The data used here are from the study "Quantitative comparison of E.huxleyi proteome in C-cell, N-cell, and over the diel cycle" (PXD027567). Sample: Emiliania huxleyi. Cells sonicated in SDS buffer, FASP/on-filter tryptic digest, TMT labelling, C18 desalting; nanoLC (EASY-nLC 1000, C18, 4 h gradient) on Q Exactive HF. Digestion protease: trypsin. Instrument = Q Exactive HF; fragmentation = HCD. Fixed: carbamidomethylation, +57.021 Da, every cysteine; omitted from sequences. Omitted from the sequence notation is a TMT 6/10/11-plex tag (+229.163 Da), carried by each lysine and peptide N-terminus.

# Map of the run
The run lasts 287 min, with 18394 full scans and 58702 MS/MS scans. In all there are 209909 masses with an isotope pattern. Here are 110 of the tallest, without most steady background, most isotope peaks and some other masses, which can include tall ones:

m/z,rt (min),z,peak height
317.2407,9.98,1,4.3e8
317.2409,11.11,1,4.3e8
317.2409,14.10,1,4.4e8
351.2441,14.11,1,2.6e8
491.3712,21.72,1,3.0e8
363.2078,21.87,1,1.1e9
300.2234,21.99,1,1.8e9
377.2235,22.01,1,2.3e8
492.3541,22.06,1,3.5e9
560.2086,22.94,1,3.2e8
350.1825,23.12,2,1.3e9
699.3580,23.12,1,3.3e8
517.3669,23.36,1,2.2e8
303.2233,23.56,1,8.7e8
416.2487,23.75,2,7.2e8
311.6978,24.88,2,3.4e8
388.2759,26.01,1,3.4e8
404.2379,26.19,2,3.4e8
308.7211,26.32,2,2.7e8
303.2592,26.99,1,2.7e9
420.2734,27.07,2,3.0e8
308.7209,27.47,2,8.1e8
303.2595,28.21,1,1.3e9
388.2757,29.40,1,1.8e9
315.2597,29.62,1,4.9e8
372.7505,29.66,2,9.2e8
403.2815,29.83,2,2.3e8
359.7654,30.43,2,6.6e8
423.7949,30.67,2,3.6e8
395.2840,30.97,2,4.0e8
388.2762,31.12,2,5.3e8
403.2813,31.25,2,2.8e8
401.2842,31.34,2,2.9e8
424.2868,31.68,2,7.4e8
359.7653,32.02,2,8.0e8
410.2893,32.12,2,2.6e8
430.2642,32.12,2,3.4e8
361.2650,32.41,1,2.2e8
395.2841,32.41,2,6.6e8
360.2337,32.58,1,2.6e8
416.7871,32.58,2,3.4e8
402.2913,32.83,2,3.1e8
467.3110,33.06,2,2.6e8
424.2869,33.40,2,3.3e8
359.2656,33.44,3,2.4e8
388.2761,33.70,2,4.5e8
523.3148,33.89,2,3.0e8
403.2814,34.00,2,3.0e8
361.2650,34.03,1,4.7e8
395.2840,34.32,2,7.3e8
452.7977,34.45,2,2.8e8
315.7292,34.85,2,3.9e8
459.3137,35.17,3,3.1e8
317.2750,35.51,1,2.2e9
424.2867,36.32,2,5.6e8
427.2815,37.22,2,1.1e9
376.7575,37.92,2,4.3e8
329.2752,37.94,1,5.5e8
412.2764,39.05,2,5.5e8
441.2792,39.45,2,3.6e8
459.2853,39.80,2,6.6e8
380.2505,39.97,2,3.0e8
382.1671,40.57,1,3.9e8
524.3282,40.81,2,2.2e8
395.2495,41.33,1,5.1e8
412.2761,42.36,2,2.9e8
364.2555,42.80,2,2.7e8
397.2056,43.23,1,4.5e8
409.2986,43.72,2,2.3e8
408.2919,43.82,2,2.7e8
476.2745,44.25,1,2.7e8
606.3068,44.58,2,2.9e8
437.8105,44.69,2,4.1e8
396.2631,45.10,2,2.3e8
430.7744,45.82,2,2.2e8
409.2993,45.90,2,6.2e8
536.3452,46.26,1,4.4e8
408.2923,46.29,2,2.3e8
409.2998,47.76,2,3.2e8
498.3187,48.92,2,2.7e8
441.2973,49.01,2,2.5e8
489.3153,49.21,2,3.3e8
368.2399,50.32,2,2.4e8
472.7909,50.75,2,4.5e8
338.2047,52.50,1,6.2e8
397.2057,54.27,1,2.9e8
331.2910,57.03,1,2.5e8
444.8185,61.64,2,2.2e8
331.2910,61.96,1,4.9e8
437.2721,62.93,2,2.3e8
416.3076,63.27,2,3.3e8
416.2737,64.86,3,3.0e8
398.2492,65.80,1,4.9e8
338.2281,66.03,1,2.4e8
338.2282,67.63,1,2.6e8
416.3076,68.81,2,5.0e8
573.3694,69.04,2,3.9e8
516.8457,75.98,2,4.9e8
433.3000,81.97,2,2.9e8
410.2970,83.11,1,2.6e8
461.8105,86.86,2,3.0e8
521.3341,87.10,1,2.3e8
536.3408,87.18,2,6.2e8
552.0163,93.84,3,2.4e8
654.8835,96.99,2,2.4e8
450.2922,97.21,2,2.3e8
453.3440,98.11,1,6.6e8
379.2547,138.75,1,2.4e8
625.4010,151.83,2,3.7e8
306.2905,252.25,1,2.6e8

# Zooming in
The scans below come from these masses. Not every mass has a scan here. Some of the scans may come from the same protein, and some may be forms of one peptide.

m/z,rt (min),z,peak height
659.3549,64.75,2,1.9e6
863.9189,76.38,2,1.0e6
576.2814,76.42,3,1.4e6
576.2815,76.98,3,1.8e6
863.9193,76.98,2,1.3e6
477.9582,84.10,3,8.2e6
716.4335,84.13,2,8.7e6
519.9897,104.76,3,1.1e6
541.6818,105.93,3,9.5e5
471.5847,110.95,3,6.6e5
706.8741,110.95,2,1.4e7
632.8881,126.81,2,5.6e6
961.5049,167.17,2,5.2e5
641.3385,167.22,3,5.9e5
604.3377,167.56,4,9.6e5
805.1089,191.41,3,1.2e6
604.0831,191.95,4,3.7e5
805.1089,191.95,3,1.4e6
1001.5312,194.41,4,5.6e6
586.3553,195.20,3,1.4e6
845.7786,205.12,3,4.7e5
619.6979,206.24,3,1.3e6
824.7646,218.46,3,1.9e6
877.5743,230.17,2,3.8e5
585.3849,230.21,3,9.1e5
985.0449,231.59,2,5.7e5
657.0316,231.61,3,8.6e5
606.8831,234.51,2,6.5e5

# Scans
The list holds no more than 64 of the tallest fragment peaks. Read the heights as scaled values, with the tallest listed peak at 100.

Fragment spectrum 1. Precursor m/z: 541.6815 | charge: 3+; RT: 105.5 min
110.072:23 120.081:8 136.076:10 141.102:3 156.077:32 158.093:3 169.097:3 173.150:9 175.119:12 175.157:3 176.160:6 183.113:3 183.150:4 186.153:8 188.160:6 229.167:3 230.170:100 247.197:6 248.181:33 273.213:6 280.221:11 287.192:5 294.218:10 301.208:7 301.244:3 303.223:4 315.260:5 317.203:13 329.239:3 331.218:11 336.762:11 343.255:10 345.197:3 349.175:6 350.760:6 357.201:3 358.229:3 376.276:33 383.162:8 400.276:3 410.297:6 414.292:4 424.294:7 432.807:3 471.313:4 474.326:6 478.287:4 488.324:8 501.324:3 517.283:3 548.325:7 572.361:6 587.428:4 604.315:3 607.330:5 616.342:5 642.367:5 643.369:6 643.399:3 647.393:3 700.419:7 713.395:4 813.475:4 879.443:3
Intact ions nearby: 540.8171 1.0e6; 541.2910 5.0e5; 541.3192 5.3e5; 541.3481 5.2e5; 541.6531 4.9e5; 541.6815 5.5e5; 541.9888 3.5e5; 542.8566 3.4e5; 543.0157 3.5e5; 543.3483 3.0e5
Ion assignments: 120.08 -> immonium F | 230.17 -> tag ion | 294.22 -> b1^2 | 350.76 -> b2^2 | 376.28 -> y1 | 424.29 -> b3^2 | 488.32 -> b4^2 | 548.33 -> y3 | 587.43 -> b1 | 647.39 -> y4
Best match: KIFQVGDK as its M+1 isotope, probability 99%
From: Proteasome subunit beta (EMIHUDRAFT_459379, R1BY62)

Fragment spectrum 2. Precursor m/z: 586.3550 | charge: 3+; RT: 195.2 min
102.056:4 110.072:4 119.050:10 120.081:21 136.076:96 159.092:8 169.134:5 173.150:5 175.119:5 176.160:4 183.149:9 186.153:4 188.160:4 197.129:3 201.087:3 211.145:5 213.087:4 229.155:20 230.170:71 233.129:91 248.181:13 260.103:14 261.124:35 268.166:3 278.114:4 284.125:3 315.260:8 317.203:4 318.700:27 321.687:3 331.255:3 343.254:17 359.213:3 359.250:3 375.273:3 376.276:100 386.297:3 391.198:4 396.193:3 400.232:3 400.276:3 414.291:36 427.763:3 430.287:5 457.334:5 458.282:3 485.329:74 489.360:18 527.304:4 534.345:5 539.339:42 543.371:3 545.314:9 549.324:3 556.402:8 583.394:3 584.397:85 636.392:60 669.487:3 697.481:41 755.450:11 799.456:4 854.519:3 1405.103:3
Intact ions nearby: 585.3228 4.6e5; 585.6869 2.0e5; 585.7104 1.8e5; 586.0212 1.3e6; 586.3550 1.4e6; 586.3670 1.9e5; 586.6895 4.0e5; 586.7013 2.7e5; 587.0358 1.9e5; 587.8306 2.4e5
Ion assignments: 136.08 -> immonium Y | 183.15 -> int. IP-CO | 211.15 -> int. IP | 230.17 -> tag ion | 233.13 -> int. PY-CO | 261.12 -> int. PY | 315.26 -> a1 | 318.70 -> y3^2 | 343.25 -> b1 | 359.25 -> y1-NH3 | 376.28 -> y1 | 386.30 -> a2 | 400.23 -> y4^2 | 414.29 -> b2 | 457.33 -> a3 | 485.33 -> b3 | 539.34 -> y2 | 556.40 -> a4 | 584.40 -> b4 | 636.39 -> y3 | 669.49 -> a5 | 697.48 -> b5 | 799.46 -> y4
Best match: IAAVIPYYPYK as its M+1 isotope, probability 99%
From: adenine phosphoribosyltransferase (EHUX00137_LOCUS15517, A0A7S3WBT3)

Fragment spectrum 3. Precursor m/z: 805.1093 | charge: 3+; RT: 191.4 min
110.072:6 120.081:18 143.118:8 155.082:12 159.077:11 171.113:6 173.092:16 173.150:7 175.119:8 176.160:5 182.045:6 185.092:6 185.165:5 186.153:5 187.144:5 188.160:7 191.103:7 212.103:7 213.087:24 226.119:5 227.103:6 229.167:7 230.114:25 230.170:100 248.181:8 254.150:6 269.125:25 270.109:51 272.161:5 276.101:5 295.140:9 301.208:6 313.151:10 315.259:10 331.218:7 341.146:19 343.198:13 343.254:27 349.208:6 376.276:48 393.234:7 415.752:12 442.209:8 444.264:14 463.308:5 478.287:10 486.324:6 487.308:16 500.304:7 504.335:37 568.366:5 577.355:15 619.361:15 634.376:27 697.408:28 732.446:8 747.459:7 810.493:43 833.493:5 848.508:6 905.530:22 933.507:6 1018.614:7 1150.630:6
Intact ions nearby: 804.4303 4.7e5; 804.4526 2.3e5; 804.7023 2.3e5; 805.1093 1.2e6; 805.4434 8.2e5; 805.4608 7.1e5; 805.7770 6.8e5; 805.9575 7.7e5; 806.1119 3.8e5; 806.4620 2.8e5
Ion assignments: 120.08 -> immonium F | 230.17 -> tag ion | 254.15 -> int. GLT-H2O | 272.16 -> int. GLT | 331.22 -> b1 | 343.20 -> int. QTL | 376.28 -> y1 | 478.29 -> b2 | 486.32 -> y2-H2O | 487.31 -> y2-NH3 | 504.34 -> y2 | 577.36 -> b3 | 619.36 -> y3 | 634.38 -> b4 | 732.45 -> y4 | 747.46 -> b5 | 833.49 -> y5 | 848.51 -> b6 | 905.53 -> b7 | 1018.61 -> b8
Best match: TFVGLTGLATDM[Oxidation]QTLDQK, probability 99%
From: Proteasome subunit beta (EMIHUDRAFT_459379, R1BY62)

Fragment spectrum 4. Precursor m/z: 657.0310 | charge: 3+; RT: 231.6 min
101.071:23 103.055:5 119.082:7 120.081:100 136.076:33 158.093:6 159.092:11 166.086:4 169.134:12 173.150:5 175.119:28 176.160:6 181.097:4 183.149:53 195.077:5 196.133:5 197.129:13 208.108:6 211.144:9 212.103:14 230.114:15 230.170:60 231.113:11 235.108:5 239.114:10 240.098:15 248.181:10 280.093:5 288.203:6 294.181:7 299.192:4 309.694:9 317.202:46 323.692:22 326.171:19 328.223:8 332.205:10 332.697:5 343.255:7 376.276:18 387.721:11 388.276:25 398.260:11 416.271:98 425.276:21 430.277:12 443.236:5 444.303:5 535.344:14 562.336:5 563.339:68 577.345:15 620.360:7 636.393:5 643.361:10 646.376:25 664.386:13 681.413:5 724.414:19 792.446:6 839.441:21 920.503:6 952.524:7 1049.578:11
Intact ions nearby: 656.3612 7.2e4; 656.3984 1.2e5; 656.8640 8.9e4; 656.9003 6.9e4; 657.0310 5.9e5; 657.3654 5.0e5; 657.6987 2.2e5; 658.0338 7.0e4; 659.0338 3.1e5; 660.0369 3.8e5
Ion assignments: 101.07 -> immonium Q | 120.08 -> immonium F | 158.09 -> y1-NH3 | 175.12 -> y1 | 183.15 -> int. PI-CO | 211.14 -> int. PI | 212.10 -> int. TQ-H2O | 230.11 -> int. TQ | 230.17 -> tag ion | 288.20 -> y2 | 317.20 -> b1 | 326.17 -> int. PID | 388.28 -> a2 | 398.26 -> b2-H2O | 416.27 -> b2 | 430.28 -> y4 | 535.34 -> a3 | 563.34 -> b3 | 577.35 -> y5 | 636.39 -> a4 | 646.38 -> b4-H2O | 664.39 -> b4 | 724.41 -> y6 | 792.45 -> b5 | 839.44 -> y7 | 920.50 -> b6 | 952.52 -> y8 | 1049.58 -> y9
Best match: SVFTQQPIDFFAALR, probability 99%
From: Uncharacterized protein (EMIHUDRAFT_364562, R1FAB4)

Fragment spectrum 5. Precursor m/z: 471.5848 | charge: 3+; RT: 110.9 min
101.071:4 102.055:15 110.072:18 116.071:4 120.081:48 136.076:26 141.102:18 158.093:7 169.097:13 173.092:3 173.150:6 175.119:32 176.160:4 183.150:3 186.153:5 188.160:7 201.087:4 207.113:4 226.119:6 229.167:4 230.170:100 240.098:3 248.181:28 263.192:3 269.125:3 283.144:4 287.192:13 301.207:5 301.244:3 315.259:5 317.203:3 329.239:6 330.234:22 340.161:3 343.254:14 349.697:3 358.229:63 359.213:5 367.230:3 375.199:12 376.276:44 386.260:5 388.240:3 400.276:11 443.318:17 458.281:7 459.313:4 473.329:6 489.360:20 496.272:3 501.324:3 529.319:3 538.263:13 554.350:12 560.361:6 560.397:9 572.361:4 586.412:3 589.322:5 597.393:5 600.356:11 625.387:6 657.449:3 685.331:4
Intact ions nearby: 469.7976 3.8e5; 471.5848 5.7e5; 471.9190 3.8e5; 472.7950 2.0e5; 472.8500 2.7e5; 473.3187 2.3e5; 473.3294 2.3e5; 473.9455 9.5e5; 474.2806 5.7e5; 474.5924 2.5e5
Ion assignments: 101.07 -> immonium Q | 102.06 -> immonium E | 120.08 -> immonium F | 136.08 -> immonium Y | 158.09 -> y1-NH3 | 175.12 -> y1 | 230.17 -> tag ion | 287.19 -> b1 | 330.23 -> a2 | 358.23 -> b2 | 375.20 -> y3 | 443.32 -> a3 | 538.26 -> y4 | 572.36 -> a4 | 600.36 -> b4 | 685.33 -> y5
Best match: GAIEQFYAER, probability 99%
From: Clathrin light chain (EMIHUDRAFT_445002, R1C8Y0)

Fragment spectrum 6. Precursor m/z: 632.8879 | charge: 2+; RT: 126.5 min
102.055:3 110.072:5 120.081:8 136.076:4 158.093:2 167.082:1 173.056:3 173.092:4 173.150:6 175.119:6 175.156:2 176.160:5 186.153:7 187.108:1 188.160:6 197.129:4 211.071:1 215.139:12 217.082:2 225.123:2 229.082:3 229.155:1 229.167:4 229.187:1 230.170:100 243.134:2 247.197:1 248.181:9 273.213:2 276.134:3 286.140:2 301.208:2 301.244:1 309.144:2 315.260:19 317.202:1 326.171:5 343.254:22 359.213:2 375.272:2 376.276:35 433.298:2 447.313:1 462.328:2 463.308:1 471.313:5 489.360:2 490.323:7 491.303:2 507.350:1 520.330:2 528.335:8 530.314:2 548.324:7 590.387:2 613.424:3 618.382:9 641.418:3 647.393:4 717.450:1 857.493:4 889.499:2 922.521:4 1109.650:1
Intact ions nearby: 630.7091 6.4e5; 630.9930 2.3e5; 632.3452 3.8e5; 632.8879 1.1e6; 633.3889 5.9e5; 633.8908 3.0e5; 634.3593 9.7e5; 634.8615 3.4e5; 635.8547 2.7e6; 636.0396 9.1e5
Ion assignments: 120.08 -> immonium F | 230.17 -> tag ion | 315.26 -> a1 | 343.25 -> b1 | 376.28 -> y1 | 462.33 -> a2 | 490.32 -> b2 | 491.30 -> y2 | 530.31 -> y3-H2O | 548.32 -> y3 | 590.39 -> a3 | 618.38 -> b3 | 647.39 -> y4 | 717.45 -> b4 | 889.50 -> b6 | 922.52 -> y6
Best match: IFQVGDK, probability 99%
From: Proteasome subunit beta (EMIHUDRAFT_459379, R1BY62)

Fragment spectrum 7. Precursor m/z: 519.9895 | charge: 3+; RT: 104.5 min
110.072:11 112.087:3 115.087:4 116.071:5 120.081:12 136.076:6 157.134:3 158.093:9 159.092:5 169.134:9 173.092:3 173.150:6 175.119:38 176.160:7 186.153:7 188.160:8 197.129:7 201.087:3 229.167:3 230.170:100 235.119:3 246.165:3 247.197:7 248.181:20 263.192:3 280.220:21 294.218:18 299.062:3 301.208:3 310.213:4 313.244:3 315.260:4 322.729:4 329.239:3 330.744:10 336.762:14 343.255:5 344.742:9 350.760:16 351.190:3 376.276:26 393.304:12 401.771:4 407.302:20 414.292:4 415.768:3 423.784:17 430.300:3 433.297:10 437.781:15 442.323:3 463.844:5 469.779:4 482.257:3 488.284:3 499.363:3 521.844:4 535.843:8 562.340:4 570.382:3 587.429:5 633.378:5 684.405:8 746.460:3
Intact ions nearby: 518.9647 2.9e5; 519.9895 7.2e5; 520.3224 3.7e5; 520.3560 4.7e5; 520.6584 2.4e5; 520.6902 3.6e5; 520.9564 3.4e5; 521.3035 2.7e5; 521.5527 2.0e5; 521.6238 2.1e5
Ion assignments: 112.09 -> immonium R-NH3 | 158.09 -> y1-NH3 | 159.09 -> immonium W | 175.12 -> y1 | 230.17 -> tag ion | 294.22 -> b1^2 | 310.21 -> int. PVL | 344.74 -> b2^2 | 437.78 -> b3^2 | 488.28 -> y4 | 535.84 -> b5^2 | 587.43 -> b1 | 684.41 -> y6
Best match: KTWPVLAER, probability 95%
From: Uncharacterized protein (EMIHUDRAFT_364562, R1FAB4)

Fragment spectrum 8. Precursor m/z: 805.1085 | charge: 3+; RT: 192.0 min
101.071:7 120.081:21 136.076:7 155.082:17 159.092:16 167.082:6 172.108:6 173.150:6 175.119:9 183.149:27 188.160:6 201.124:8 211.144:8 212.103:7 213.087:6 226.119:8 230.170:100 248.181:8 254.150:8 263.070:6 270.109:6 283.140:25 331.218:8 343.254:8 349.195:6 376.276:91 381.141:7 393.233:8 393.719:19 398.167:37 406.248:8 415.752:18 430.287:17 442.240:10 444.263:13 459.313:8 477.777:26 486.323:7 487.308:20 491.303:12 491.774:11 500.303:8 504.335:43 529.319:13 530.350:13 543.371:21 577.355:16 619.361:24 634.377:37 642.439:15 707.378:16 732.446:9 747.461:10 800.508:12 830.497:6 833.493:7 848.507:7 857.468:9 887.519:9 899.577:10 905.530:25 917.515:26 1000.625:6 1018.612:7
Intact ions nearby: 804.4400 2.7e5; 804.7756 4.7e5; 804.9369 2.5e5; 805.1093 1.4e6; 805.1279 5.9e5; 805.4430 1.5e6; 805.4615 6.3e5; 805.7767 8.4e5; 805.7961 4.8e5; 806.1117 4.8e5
Same precursor as scan 3. Recurring here: scan 3's b6, b7, b8, y1, y2, y3, y4 and y5.
Ion assignments: 101.07 -> immonium Q | 120.08 -> immonium F | 230.17 -> tag ion | 331.22 -> b1 | 376.28 -> y1 | 486.32 -> y2-H2O | 487.31 -> y2-NH3 | 504.34 -> y2 | 577.36 -> b3 | 619.36 -> y3 | 634.38 -> b4 | 732.45 -> y4 | 747.46 -> b5 | 830.50 -> b6-H2O | 833.49 -> y5 | 848.51 -> b6 | 887.52 -> b7-H2O | 905.53 -> b7 | 1018.61 -> b8
Best match: TFVGLTGLATDM[Oxidation]QTLDQK, probability 98%
From: Proteasome subunit beta (EMIHUDRAFT_459379, R1BY62)

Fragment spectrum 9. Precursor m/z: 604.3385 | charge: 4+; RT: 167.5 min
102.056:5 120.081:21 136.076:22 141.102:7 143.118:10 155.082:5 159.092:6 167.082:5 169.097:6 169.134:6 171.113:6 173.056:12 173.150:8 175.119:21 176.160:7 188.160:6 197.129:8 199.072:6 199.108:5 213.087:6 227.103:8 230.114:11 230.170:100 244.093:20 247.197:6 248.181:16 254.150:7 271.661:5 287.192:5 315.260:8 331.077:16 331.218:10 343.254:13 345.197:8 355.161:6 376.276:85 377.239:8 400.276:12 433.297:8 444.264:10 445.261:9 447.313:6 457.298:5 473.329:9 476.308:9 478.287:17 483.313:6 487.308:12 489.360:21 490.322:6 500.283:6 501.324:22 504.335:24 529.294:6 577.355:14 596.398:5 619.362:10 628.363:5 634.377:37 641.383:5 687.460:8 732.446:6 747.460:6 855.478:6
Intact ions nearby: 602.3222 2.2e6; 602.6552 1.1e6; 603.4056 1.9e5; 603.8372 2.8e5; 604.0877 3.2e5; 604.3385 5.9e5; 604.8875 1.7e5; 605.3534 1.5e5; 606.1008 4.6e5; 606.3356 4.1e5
Ion assignments: 120.08 -> immonium F | 230.17 -> tag ion | 331.22 -> b1 | 376.28 -> y1 | 478.29 -> b2 | 487.31 -> y2-NH3 | 504.34 -> y2 | 577.36 -> b3 | 619.36 -> y3 | 634.38 -> b4 | 732.45 -> y4 | 747.46 -> b5
Best match: TFVGLTGLATDM[Oxidation]QTLDQK as its M+1 isotope, probability 90%
From: Proteasome subunit beta (EMIHUDRAFT_459379, R1BY62)

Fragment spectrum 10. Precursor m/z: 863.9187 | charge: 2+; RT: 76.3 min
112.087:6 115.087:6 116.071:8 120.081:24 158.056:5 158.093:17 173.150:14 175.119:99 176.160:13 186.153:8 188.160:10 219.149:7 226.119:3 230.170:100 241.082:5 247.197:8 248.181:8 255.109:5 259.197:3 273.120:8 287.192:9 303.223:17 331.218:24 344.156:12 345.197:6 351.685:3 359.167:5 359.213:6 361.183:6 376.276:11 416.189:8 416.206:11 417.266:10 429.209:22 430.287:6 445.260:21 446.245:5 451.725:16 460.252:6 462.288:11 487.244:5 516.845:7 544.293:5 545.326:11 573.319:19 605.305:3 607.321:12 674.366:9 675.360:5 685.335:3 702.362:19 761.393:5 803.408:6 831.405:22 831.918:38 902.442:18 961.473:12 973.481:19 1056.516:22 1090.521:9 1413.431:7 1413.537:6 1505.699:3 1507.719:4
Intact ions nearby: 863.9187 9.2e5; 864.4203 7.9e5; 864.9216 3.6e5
Ion assignments: 112.09 -> immonium R-NH3 | 120.08 -> immonium F | 158.09 -> y1-NH3 | 175.12 -> y1 | 230.17 -> tag ion | 273.12 -> y2-NH3 | 303.22 -> a1 | 331.22 -> b1 | 344.16 -> y3-NH3 | 361.18 -> y3 | 417.27 -> a2 | 445.26 -> b2 | 460.25 -> y4 | 545.33 -> a3 | 573.32 -> b3 | 607.32 -> y5 | 674.37 -> a4 | 685.34 -> b4-NH3 | 702.36 -> b4 | 761.39 -> y7-CH4SO | 803.41 -> a5 | 831.41 -> b5 | 831.92 -> precursor-CH4SO^2 | 902.44 -> b6 | 961.47 -> y9-CH4SO | 973.48 -> b7 | 1056.52 -> b8-CH4SO | 1090.52 -> y10-CH4SO
Best match: TNQEEAAM[Oxidation]FVADR, probability 99%
From: Clathrin light chain (EMIHUDRAFT_445002, R1C8Y0)

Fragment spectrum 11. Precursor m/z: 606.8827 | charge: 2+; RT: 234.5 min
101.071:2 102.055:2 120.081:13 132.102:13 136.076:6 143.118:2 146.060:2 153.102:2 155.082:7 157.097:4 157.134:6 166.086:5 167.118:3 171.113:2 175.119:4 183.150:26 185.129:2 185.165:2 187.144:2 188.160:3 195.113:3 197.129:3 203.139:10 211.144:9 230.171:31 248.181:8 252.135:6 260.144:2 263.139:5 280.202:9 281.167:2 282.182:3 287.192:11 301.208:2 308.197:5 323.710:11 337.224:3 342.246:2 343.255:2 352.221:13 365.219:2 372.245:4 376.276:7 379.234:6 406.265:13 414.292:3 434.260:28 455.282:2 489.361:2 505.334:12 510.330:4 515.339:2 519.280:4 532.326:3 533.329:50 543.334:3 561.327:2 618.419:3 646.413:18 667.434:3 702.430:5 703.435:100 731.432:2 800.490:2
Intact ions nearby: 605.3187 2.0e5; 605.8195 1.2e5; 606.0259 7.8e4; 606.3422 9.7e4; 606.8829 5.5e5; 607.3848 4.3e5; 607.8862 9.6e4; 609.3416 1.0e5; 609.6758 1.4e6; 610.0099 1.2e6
Ion assignments: 120.08 -> immonium F | 132.10 -> y1 | 143.12 -> int. LG-CO | 155.08 -> int. GP | 167.12 -> int. PP-CO | 171.11 -> int. LG | 183.15 -> int. PI-CO | 185.13 -> y2-H2O | 195.11 -> int. PP | 203.14 -> y2 | 211.14 -> int. PI | 230.17 -> tag ion | 252.14 -> int. GPP | 282.18 -> int. PIA | 287.19 -> b1 | 308.20 -> int. PPI | 365.22 -> int. LGPP | 379.23 -> int. PPIA | 406.27 -> a2 | 434.26 -> b2 | 505.33 -> a3 | 510.33 -> y5 | 533.33 -> b3 | 618.42 -> a4 | 646.41 -> b4 | 703.44 -> b5 | 800.49 -> b6
Best match: GFVLGPPIAL, probability 99%
From: adenine phosphoribosyltransferase (EHUX00137_LOCUS15517, A0A7S3WBT3)

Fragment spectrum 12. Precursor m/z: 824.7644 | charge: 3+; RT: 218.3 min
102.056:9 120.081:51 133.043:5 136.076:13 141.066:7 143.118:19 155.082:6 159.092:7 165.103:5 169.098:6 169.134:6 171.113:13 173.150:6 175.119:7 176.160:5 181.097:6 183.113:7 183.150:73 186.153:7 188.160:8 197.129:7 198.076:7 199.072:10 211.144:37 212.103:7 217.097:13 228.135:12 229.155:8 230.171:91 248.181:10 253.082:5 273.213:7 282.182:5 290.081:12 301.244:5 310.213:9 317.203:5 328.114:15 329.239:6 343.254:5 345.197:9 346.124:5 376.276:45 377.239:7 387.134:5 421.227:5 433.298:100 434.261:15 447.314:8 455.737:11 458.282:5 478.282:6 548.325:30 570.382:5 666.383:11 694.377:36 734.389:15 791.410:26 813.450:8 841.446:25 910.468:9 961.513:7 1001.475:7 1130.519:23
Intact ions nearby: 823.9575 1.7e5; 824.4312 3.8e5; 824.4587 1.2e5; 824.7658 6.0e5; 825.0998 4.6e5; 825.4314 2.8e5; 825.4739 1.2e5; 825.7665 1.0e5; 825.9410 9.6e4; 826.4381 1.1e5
Ion assignments: 102.06 -> immonium E | 120.08 -> immonium F | 133.04 -> immonium C(cam) | 136.08 -> immonium Y | 143.12 -> int. VA-CO | 155.08 -> int. GP | 171.11 -> int. VA | 183.15 -> int. PI-CO | 211.14 -> int. PI | 228.14 -> int. VAG | 230.17 -> tag ion | 290.08 -> int. CE | 310.21 -> int. PIV | 376.28 -> y1 | 377.24 -> b1 | 387.13 -> int. CEP | 433.30 -> y2 | 434.26 -> b2 | 548.33 -> y3 | 666.38 -> a4 | 694.38 -> b4 | 734.39 -> y5 | 791.41 -> y6 | 813.45 -> a5 | 841.45 -> b5 | 961.51 -> y8 | 1001.48 -> b6 | 1130.52 -> b7
Best match: FGPYFCEPIVAGLGGEDGK as its M+1 isotope, probability 99%
From: Proteasome subunit beta (EMIHUDRAFT_459379, R1BY62)

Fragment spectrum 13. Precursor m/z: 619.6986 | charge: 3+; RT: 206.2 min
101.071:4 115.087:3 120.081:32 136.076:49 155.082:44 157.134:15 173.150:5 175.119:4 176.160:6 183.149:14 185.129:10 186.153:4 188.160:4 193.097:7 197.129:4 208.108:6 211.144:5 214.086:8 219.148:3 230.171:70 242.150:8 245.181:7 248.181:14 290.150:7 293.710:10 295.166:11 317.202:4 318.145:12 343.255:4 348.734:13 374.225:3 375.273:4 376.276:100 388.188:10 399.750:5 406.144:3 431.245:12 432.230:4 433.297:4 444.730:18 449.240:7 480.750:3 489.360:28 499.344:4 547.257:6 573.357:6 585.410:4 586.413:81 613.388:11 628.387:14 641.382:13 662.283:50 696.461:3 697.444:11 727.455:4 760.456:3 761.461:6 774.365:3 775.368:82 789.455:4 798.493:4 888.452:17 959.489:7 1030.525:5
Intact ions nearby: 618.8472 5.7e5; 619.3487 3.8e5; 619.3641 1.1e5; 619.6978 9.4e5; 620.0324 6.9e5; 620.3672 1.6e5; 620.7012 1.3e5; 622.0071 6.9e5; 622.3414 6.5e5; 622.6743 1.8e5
Ion assignments: 101.07 -> immonium Q | 157.13 -> int. LA-CO | 183.15 -> int. PI-CO | 185.13 -> int. LA | 211.14 -> int. PI | 230.17 -> tag ion | 242.15 -> int. LQ | 245.18 -> y2^2 | 293.71 -> y3^2 | 317.20 -> b1 | 376.28 -> y1 | 432.23 -> b2 | 489.36 -> y2 | 547.26 -> b3 | 586.41 -> y3 | 662.28 -> b4 | 696.46 -> y4-H2O | 697.44 -> y4-NH3 | 775.37 -> b5 | 888.45 -> b6 | 959.49 -> b7 | 1030.53 -> b8
Best match: SDDDLLAALQPIK, probability 99%
From: Uncharacterized protein (EMIHUDRAFT_364562, R1FAB4)

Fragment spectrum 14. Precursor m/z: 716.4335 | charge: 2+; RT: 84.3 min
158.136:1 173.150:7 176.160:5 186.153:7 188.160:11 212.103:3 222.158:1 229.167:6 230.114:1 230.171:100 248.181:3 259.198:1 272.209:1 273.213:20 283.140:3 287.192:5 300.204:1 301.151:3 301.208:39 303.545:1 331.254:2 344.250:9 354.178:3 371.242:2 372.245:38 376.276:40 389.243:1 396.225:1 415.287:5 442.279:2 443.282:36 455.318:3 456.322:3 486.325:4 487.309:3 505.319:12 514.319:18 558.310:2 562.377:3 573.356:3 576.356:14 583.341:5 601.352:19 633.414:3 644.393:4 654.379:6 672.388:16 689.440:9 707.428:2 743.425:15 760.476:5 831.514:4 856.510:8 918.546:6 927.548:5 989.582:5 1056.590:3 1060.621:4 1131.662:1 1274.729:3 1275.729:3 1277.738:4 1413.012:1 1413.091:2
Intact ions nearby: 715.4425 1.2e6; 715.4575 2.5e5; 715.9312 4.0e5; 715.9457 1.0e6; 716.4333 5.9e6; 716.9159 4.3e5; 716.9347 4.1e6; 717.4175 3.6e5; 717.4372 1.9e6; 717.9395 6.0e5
Ion assignments: 212.10 -> int. AAS-H2O | 230.11 -> int. AAS | 230.17 -> tag ion | 273.21 -> a1 | 301.15 -> int. AAAS | 301.21 -> b1 | 344.25 -> a2 | 372.25 -> b2 | 376.28 -> y1 | 415.29 -> a3 | 443.28 -> b3 | 486.33 -> a4 | 487.31 -> y2-H2O | 505.32 -> y2 | 514.32 -> b4 | 573.36 -> a5 | 576.36 -> y3 | 583.34 -> b5-H2O | 601.35 -> b5 | 644.39 -> a6 | 654.38 -> b6-H2O | 672.39 -> b6 | 689.44 -> y4 | 707.43 -> precursor-H2O^2 | 743.43 -> b7 | 760.48 -> y5 | 831.51 -> y6 | 856.51 -> b8 | 918.55 -> y7 | 927.55 -> b9 | 989.58 -> y8 | 1056.59 -> b10 | 1060.62 -> y9 | 1131.66 -> y10
Best match: AAAASAALAEK, probability 99%
From: Clathrin light chain (EMIHUDRAFT_445002, R1C8Y0)

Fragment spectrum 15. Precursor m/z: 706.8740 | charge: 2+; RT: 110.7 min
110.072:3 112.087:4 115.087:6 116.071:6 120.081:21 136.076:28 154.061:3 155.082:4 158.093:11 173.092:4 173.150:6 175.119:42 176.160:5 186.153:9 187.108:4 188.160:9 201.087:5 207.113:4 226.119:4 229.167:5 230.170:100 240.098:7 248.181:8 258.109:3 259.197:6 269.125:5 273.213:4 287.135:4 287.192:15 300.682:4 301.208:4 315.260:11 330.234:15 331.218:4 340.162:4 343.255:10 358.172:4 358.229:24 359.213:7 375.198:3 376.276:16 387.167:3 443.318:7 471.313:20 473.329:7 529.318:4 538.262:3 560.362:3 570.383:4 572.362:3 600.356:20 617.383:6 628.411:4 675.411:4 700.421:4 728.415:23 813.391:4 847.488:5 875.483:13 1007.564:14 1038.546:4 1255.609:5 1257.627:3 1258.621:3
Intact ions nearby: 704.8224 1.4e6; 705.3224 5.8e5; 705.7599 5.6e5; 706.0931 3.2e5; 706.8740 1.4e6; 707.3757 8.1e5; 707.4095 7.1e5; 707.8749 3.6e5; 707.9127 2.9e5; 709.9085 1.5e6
Same neutral mass as scan 5, in a different charge state and at about the same time. Recurring here: that scan's b1, b2, b4, y1, y3 and y4.
Ion assignments: 112.09 -> immonium R-NH3 | 120.08 -> immonium F | 136.08 -> immonium Y | 158.09 -> y1-NH3 | 173.09 -> int. AE-CO | 175.12 -> y1 | 201.09 -> int. AE | 230.17 -> tag ion | 240.10 -> int. EQ-H2O | 258.11 -> int. EQ | 259.20 -> a1 | 287.14 -> y2-NH3 | 287.19 -> b1 | 330.23 -> a2 | 358.17 -> y3-NH3 | 358.23 -> b2 | 375.20 -> y3 | 443.32 -> a3 | 471.31 -> b3 | 538.26 -> y4 | 572.36 -> a4 | 600.36 -> b4 | 700.42 -> a5 | 728.42 -> b5 | 813.39 -> y6 | 847.49 -> a6 | 875.48 -> b6 | 1038.55 -> b7
Best match: GAIEQFYAER, probability 99%
From: Clathrin light chain (EMIHUDRAFT_445002, R1C8Y0)

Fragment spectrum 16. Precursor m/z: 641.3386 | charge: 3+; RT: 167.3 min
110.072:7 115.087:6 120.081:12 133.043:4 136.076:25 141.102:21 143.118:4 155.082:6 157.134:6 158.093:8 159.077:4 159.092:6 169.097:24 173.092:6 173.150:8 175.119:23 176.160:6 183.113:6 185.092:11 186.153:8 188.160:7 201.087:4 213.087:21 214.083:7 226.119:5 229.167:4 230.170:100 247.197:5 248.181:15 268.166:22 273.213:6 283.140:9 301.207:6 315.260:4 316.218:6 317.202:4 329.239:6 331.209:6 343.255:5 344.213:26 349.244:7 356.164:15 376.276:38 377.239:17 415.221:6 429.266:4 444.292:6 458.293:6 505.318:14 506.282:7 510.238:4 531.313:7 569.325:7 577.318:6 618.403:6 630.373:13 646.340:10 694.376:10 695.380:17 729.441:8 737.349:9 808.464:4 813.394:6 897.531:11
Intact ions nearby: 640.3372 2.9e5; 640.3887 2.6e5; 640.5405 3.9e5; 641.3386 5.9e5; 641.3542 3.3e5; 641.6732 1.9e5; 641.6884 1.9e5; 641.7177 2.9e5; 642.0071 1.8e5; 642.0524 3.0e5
Ion assignments: 158.09 -> y1-NH3 | 159.09 -> immonium W | 175.12 -> y1 | 230.17 -> tag ion | 316.22 -> a1 | 331.21 -> y3 | 344.21 -> b1 | 444.29 -> y4 | 569.33 -> b3 | 630.37 -> y5 | 729.44 -> y6 | 813.39 -> b5 | 897.53 -> y8
Best match: NPQEDPDPAVWIGVR, probability 99%
From: Uncharacterized protein (EMIHUDRAFT_364562, R1FAB4)

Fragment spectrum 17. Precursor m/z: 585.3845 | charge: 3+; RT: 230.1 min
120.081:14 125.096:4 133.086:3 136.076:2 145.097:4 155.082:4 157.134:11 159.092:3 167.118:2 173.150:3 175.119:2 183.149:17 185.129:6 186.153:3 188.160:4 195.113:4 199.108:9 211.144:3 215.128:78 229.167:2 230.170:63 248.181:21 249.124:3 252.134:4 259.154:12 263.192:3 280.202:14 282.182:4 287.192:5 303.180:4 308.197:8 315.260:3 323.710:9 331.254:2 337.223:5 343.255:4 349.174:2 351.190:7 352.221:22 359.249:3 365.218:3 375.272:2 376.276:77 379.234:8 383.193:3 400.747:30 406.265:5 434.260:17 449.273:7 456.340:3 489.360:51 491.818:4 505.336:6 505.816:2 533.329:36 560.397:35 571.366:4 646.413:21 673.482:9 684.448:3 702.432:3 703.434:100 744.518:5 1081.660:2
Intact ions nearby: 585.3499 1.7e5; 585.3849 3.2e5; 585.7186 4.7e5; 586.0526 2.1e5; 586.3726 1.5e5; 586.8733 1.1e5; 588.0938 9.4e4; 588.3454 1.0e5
Against scan 11, this peptide measures about 541.38 Da heavier. The peaks in common include that scan's b1, b2, b3, b4 and b5. Moved by the same mass: that scan's y1 to 673.48 (y4 here), y2 to 744.52 (y5 here).
Ion assignments: 120.08 -> immonium F | 155.08 -> int. GP | 157.13 -> int. IA-CO | 167.12 -> int. PP-CO | 183.15 -> int. PI-CO | 185.13 -> int. IA | 195.11 -> int. PP | 211.14 -> int. PI | 230.17 -> tag ion | 252.13 -> int. GPP | 282.18 -> int. PIA | 287.19 -> b1 | 308.20 -> int. PPI | 359.25 -> y1-NH3 | 365.22 -> int. LGPP | 376.28 -> y1 | 379.23 -> int. PPIA | 406.27 -> a2 | 434.26 -> b2 | 489.36 -> y2 | 505.34 -> a3 | 533.33 -> b3 | 560.40 -> y3 | 646.41 -> b4 | 673.48 -> y4 | 703.43 -> b5 | 744.52 -> y5 | 1081.66 -> b9
Best match: GFVLGPPIALALK, probability 99%
From: adenine phosphoribosyltransferase (EHUX00137_LOCUS15517, A0A7S3WBT3)

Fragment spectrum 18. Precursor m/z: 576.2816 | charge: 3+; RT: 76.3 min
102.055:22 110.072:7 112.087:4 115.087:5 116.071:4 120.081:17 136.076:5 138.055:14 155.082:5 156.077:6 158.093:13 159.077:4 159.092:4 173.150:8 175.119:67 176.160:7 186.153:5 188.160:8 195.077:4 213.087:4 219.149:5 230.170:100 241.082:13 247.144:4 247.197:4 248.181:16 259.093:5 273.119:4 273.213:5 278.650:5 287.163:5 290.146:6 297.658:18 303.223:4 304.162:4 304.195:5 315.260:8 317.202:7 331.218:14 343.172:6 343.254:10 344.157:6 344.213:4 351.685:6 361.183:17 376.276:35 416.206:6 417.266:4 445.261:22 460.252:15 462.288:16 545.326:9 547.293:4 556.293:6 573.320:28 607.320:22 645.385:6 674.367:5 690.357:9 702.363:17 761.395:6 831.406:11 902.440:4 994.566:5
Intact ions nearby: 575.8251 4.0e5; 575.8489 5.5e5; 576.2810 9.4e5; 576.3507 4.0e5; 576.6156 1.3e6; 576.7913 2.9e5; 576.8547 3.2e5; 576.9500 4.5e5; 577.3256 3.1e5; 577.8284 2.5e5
The same neutral mass as scan 10, in a different charge state and at about the same time. The peaks in common include that scan's b3, b4, b5, b6, y1, y3, y4 and y5.
Ion assignments: 102.06 -> immonium E | 112.09 -> immonium R-NH3 | 120.08 -> immonium F | 158.09 -> y1-NH3 | 175.12 -> y1 | 219.15 -> int. FV-CO | 230.17 -> tag ion | 241.08 -> int. EE-H2O | 247.14 -> int. FV | 259.09 -> int. EE | 273.12 -> y2-NH3 | 290.15 -> y2 | 303.22 -> a1 | 304.16 -> y5^2 | 331.22 -> b1 | 343.17 -> y3-H2O | 344.16 -> y3-NH3 | 361.18 -> y3 | 417.27 -> a2 | 445.26 -> b2 | 460.25 -> y4 | 545.33 -> a3 | 556.29 -> b3-NH3 | 573.32 -> b3 | 607.32 -> y5 | 674.37 -> a4 | 690.36 -> y6-CH4SO | 702.36 -> b4 | 761.40 -> y7-CH4SO | 831.41 -> b5 | 902.44 -> b6
Best match: TNQEEAAM[Oxidation]FVADR, probability 99%
From: Clathrin light chain (EMIHUDRAFT_445002, R1C8Y0)

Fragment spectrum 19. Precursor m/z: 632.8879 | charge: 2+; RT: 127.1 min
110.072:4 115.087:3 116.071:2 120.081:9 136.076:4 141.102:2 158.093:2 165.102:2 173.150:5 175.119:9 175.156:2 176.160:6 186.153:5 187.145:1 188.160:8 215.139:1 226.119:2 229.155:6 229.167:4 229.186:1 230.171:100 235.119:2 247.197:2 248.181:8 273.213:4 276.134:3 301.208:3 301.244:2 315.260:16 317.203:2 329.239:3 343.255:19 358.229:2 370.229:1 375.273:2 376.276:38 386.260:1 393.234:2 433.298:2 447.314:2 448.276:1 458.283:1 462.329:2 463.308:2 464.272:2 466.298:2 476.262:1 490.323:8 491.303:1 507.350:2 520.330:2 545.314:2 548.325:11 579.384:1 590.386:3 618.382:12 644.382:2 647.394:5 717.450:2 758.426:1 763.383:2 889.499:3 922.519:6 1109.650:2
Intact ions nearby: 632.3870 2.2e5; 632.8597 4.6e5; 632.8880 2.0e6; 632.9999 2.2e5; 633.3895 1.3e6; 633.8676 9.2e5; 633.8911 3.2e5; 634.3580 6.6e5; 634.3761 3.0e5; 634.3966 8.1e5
The same precursor as scan 6. Shared peaks include that scan's b3, b4, b6, y1, y2, y3, y4 and y6.
Ion assignments: 120.08 -> immonium F | 230.17 -> tag ion | 315.26 -> a1 | 343.26 -> b1 | 376.28 -> y1 | 462.33 -> a2 | 490.32 -> b2 | 491.30 -> y2 | 548.33 -> y3 | 590.39 -> a3 | 618.38 -> b3 | 647.39 -> y4 | 717.45 -> b4 | 758.43 -> y5-NH3 | 889.50 -> b6 | 922.52 -> y6
Best match: IFQVGDK, probability 99%
From: Proteasome subunit beta (EMIHUDRAFT_459379, R1BY62)

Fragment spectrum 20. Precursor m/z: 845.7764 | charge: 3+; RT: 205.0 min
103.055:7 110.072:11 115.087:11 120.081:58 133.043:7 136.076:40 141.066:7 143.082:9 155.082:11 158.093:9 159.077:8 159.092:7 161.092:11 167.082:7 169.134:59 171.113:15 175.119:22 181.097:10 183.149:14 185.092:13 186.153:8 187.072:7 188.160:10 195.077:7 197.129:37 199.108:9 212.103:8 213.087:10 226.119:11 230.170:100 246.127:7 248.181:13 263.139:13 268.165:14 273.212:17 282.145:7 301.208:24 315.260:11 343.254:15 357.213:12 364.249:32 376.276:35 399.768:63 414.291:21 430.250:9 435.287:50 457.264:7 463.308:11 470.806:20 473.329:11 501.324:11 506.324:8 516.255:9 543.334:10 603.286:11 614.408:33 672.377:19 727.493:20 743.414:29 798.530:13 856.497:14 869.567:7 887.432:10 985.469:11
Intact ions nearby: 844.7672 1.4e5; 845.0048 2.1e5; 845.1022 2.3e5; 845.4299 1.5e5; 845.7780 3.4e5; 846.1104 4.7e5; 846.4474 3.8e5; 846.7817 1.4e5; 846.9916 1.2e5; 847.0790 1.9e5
Ion assignments: 158.09 -> y1-NH3 | 175.12 -> y1 | 230.17 -> tag ion | 315.26 -> a1 | 343.25 -> b1 | 473.33 -> a3 | 501.32 -> b3 | 516.26 -> y6-CH4SO | 603.29 -> y7-CH4SO | 614.41 -> b4 | 727.49 -> b5 | 798.53 -> b6 | 869.57 -> b7 | 887.43 -> y11-CH4SO
Best match: LSALLAAAAADGSATAGAGVSGGGM[Oxidation]SR, probability 90%
From: Nuclear pore protein (EMIHUDRAFT_461763, R1D4N1)

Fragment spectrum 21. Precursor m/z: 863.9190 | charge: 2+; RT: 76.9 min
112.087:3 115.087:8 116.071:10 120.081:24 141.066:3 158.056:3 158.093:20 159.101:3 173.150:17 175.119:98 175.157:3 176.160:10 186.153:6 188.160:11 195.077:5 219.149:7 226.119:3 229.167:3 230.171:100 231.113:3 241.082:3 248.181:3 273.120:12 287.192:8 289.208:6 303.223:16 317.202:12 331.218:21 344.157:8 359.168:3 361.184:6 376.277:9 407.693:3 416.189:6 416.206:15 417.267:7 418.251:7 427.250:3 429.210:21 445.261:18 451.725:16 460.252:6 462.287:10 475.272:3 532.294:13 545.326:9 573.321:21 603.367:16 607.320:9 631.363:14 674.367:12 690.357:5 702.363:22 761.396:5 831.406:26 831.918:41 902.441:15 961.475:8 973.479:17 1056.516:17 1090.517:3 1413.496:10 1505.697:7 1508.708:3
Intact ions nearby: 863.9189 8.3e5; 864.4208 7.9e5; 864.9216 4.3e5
Same neutral mass as scan 18, in a different charge state. Shared peaks include scan 18's b3, b4, b5, b6, y1, y3, y4 and y5.
Ion assignments: 112.09 -> immonium R-NH3 | 120.08 -> immonium F | 158.09 -> y1-NH3 | 175.12 -> y1 | 230.17 -> tag ion | 273.12 -> y2-NH3 | 303.22 -> a1 | 331.22 -> b1 | 344.16 -> y3-NH3 | 361.18 -> y3 | 417.27 -> a2 | 427.25 -> b2-H2O | 445.26 -> b2 | 460.25 -> y4 | 545.33 -> a3 | 573.32 -> b3 | 607.32 -> y5 | 674.37 -> a4 | 690.36 -> y6-CH4SO | 702.36 -> b4 | 761.40 -> y7-CH4SO | 831.41 -> b5 | 831.92 -> precursor-CH4SO^2 | 902.44 -> b6 | 961.48 -> y9-CH4SO | 973.48 -> b7 | 1056.52 -> b8-CH4SO | 1090.52 -> y10-CH4SO
Best match: TNQEEAAM[Oxidation]FVADR, probability 99%
From: Clathrin light chain (EMIHUDRAFT_445002, R1C8Y0)

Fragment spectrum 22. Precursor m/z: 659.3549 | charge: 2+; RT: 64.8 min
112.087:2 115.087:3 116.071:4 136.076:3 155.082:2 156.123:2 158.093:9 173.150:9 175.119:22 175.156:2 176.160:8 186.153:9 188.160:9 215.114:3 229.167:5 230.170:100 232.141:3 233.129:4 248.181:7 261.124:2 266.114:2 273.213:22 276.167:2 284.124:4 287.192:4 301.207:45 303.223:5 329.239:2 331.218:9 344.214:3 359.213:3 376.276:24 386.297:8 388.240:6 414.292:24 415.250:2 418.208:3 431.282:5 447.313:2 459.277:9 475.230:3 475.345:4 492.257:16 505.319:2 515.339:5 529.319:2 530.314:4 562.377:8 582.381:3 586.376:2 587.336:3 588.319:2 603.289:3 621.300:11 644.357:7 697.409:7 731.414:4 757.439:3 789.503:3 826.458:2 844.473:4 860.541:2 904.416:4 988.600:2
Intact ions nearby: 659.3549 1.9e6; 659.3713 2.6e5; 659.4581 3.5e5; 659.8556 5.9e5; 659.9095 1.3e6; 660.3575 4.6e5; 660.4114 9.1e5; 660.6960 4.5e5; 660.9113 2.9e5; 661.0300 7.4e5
Ion assignments: 112.09 -> immonium R-NH3 | 136.08 -> immonium Y | 158.09 -> y1-NH3 | 175.12 -> y1 | 230.17 -> tag ion | 273.21 -> a1 | 284.12 -> int. PAD | 301.21 -> b1 | 386.30 -> a2 | 414.29 -> b2 | 418.21 -> y3-NH3 | 475.23 -> y4-NH3 | 492.26 -> y4 | 582.38 -> b4 | 603.29 -> y5-H2O | 621.30 -> y5 | 697.41 -> b5 | 826.46 -> b6 | 904.42 -> y8
Best match: ALPADEGPYR, probability 90%
From: Nuclear pore protein (EMIHUDRAFT_461763, R1D4N1)
Looks chimeric with: TGAAGGISVK, charge 2, m/z 659.91; its peaks: 376.28 -> y1 | 388.24 -> b2 | 459.28 -> b3 | 475.35 -> y2 | 530.31 -> b4 | 562.38 -> y3 | 587.34 -> b5 | 644.36 -> b6 | 757.44 -> b7 | 789.50 -> y6 | 844.47 -> b8 | 860.54 -> y7 | 988.60 -> y9

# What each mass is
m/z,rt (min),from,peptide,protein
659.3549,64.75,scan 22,ALPADEGPYR,Nuclear pore protein (R1D4N1)
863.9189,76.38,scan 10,TNQEEAAM[Oxidation]FVADR,Clathrin light chain (R1C8Y0)
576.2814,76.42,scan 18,TNQEEAAM[Oxidation]FVADR,Clathrin light chain (R1C8Y0)
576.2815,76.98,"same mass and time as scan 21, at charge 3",TNQEEAAM[Oxidation]FVADR,Clathrin light chain (R1C8Y0)
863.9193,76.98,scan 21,TNQEEAAM[Oxidation]FVADR,Clathrin light chain (R1C8Y0)
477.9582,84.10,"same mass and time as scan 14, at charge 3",AAAASAALAEK,Clathrin light chain (R1C8Y0)
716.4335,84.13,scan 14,AAAASAALAEK,Clathrin light chain (R1C8Y0)
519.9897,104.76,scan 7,KTWPVLAER,Uncharacterized protein (R1FAB4)
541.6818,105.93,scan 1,KIFQVGDK as its M+1 isotope,Proteasome subunit beta (R1BY62)
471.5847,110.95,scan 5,GAIEQFYAER,Clathrin light chain (R1C8Y0)
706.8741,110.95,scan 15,GAIEQFYAER,Clathrin light chain (R1C8Y0)
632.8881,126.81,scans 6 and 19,IFQVGDK,Proteasome subunit beta (R1BY62)
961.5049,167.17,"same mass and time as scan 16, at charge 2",NPQEDPDPAVWIGVR,Uncharacterized protein (R1FAB4)
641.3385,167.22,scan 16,NPQEDPDPAVWIGVR,Uncharacterized protein (R1FAB4)
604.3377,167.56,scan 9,TFVGLTGLATDM[Oxidation]QTLDQK as its M+1 isotope,Proteasome subunit beta (R1BY62)
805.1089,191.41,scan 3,TFVGLTGLATDM[Oxidation]QTLDQK,Proteasome subunit beta (R1BY62)
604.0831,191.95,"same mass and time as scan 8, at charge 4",TFVGLTGLATDM[Oxidation]QTLDQK,Proteasome subunit beta (R1BY62)
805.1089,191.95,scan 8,TFVGLTGLATDM[Oxidation]QTLDQK,Proteasome subunit beta (R1BY62)
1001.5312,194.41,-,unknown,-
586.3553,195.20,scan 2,IAAVIPYYPYK as its M+1 isotope,adenine phosphoribosyltransferase (A0A7S3WBT3)
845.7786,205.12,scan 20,LSALLAAAAADGSATAGAGVSGGGM[Oxidation]SR,Nuclear pore protein (R1D4N1)
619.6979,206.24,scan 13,SDDDLLAALQPIK,Uncharacterized protein (R1FAB4)
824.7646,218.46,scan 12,FGPYFCEPIVAGLGGEDGK as its M+1 isotope,Proteasome subunit beta (R1BY62)
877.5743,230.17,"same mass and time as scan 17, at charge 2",GFVLGPPIALALK,adenine phosphoribosyltransferase (A0A7S3WBT3)
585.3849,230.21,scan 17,GFVLGPPIALALK,adenine phosphoribosyltransferase (A0A7S3WBT3)
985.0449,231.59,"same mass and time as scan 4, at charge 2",SVFTQQPIDFFAALR,Uncharacterized protein (R1FAB4)
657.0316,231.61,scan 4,SVFTQQPIDFFAALR,Uncharacterized protein (R1FAB4)
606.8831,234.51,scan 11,GFVLGPPIAL,adenine phosphoribosyltransferase (A0A7S3WBT3)

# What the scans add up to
- Scans 1, 3, 6, 8, 9, 12 and 19: 4 peptides of Proteasome subunit beta (EMIHUDRAFT_459379, R1BY62). These scans cover residues 42-67 and 101-119 of its 207 residues.
- Scans 2, 11 and 17: 3 peptides of adenine phosphoribosyltransferase (EHUX00137_LOCUS15517, A0A7S3WBT3). These scans cover residues 46-56 and 99-111 of its 259 residues.
- Scans 4, 7, 13 and 16: 4 peptides of Uncharacterized protein (EMIHUDRAFT_364562, R1FAB4). These scans cover residues 68-119 of its 128 residues.
- Scans 5, 10, 14, 15, 18 and 21: 3 peptides of Clathrin light chain (EMIHUDRAFT_445002, R1C8Y0). These scans cover residues 168-178, 184-193 and 203-215 of its 238 residues.
- Scans 20 and 22: 2 peptides of Nuclear pore protein (EMIHUDRAFT_461763, R1D4N1). These scans cover residues 208-217 and 331-357 of its 671 residues.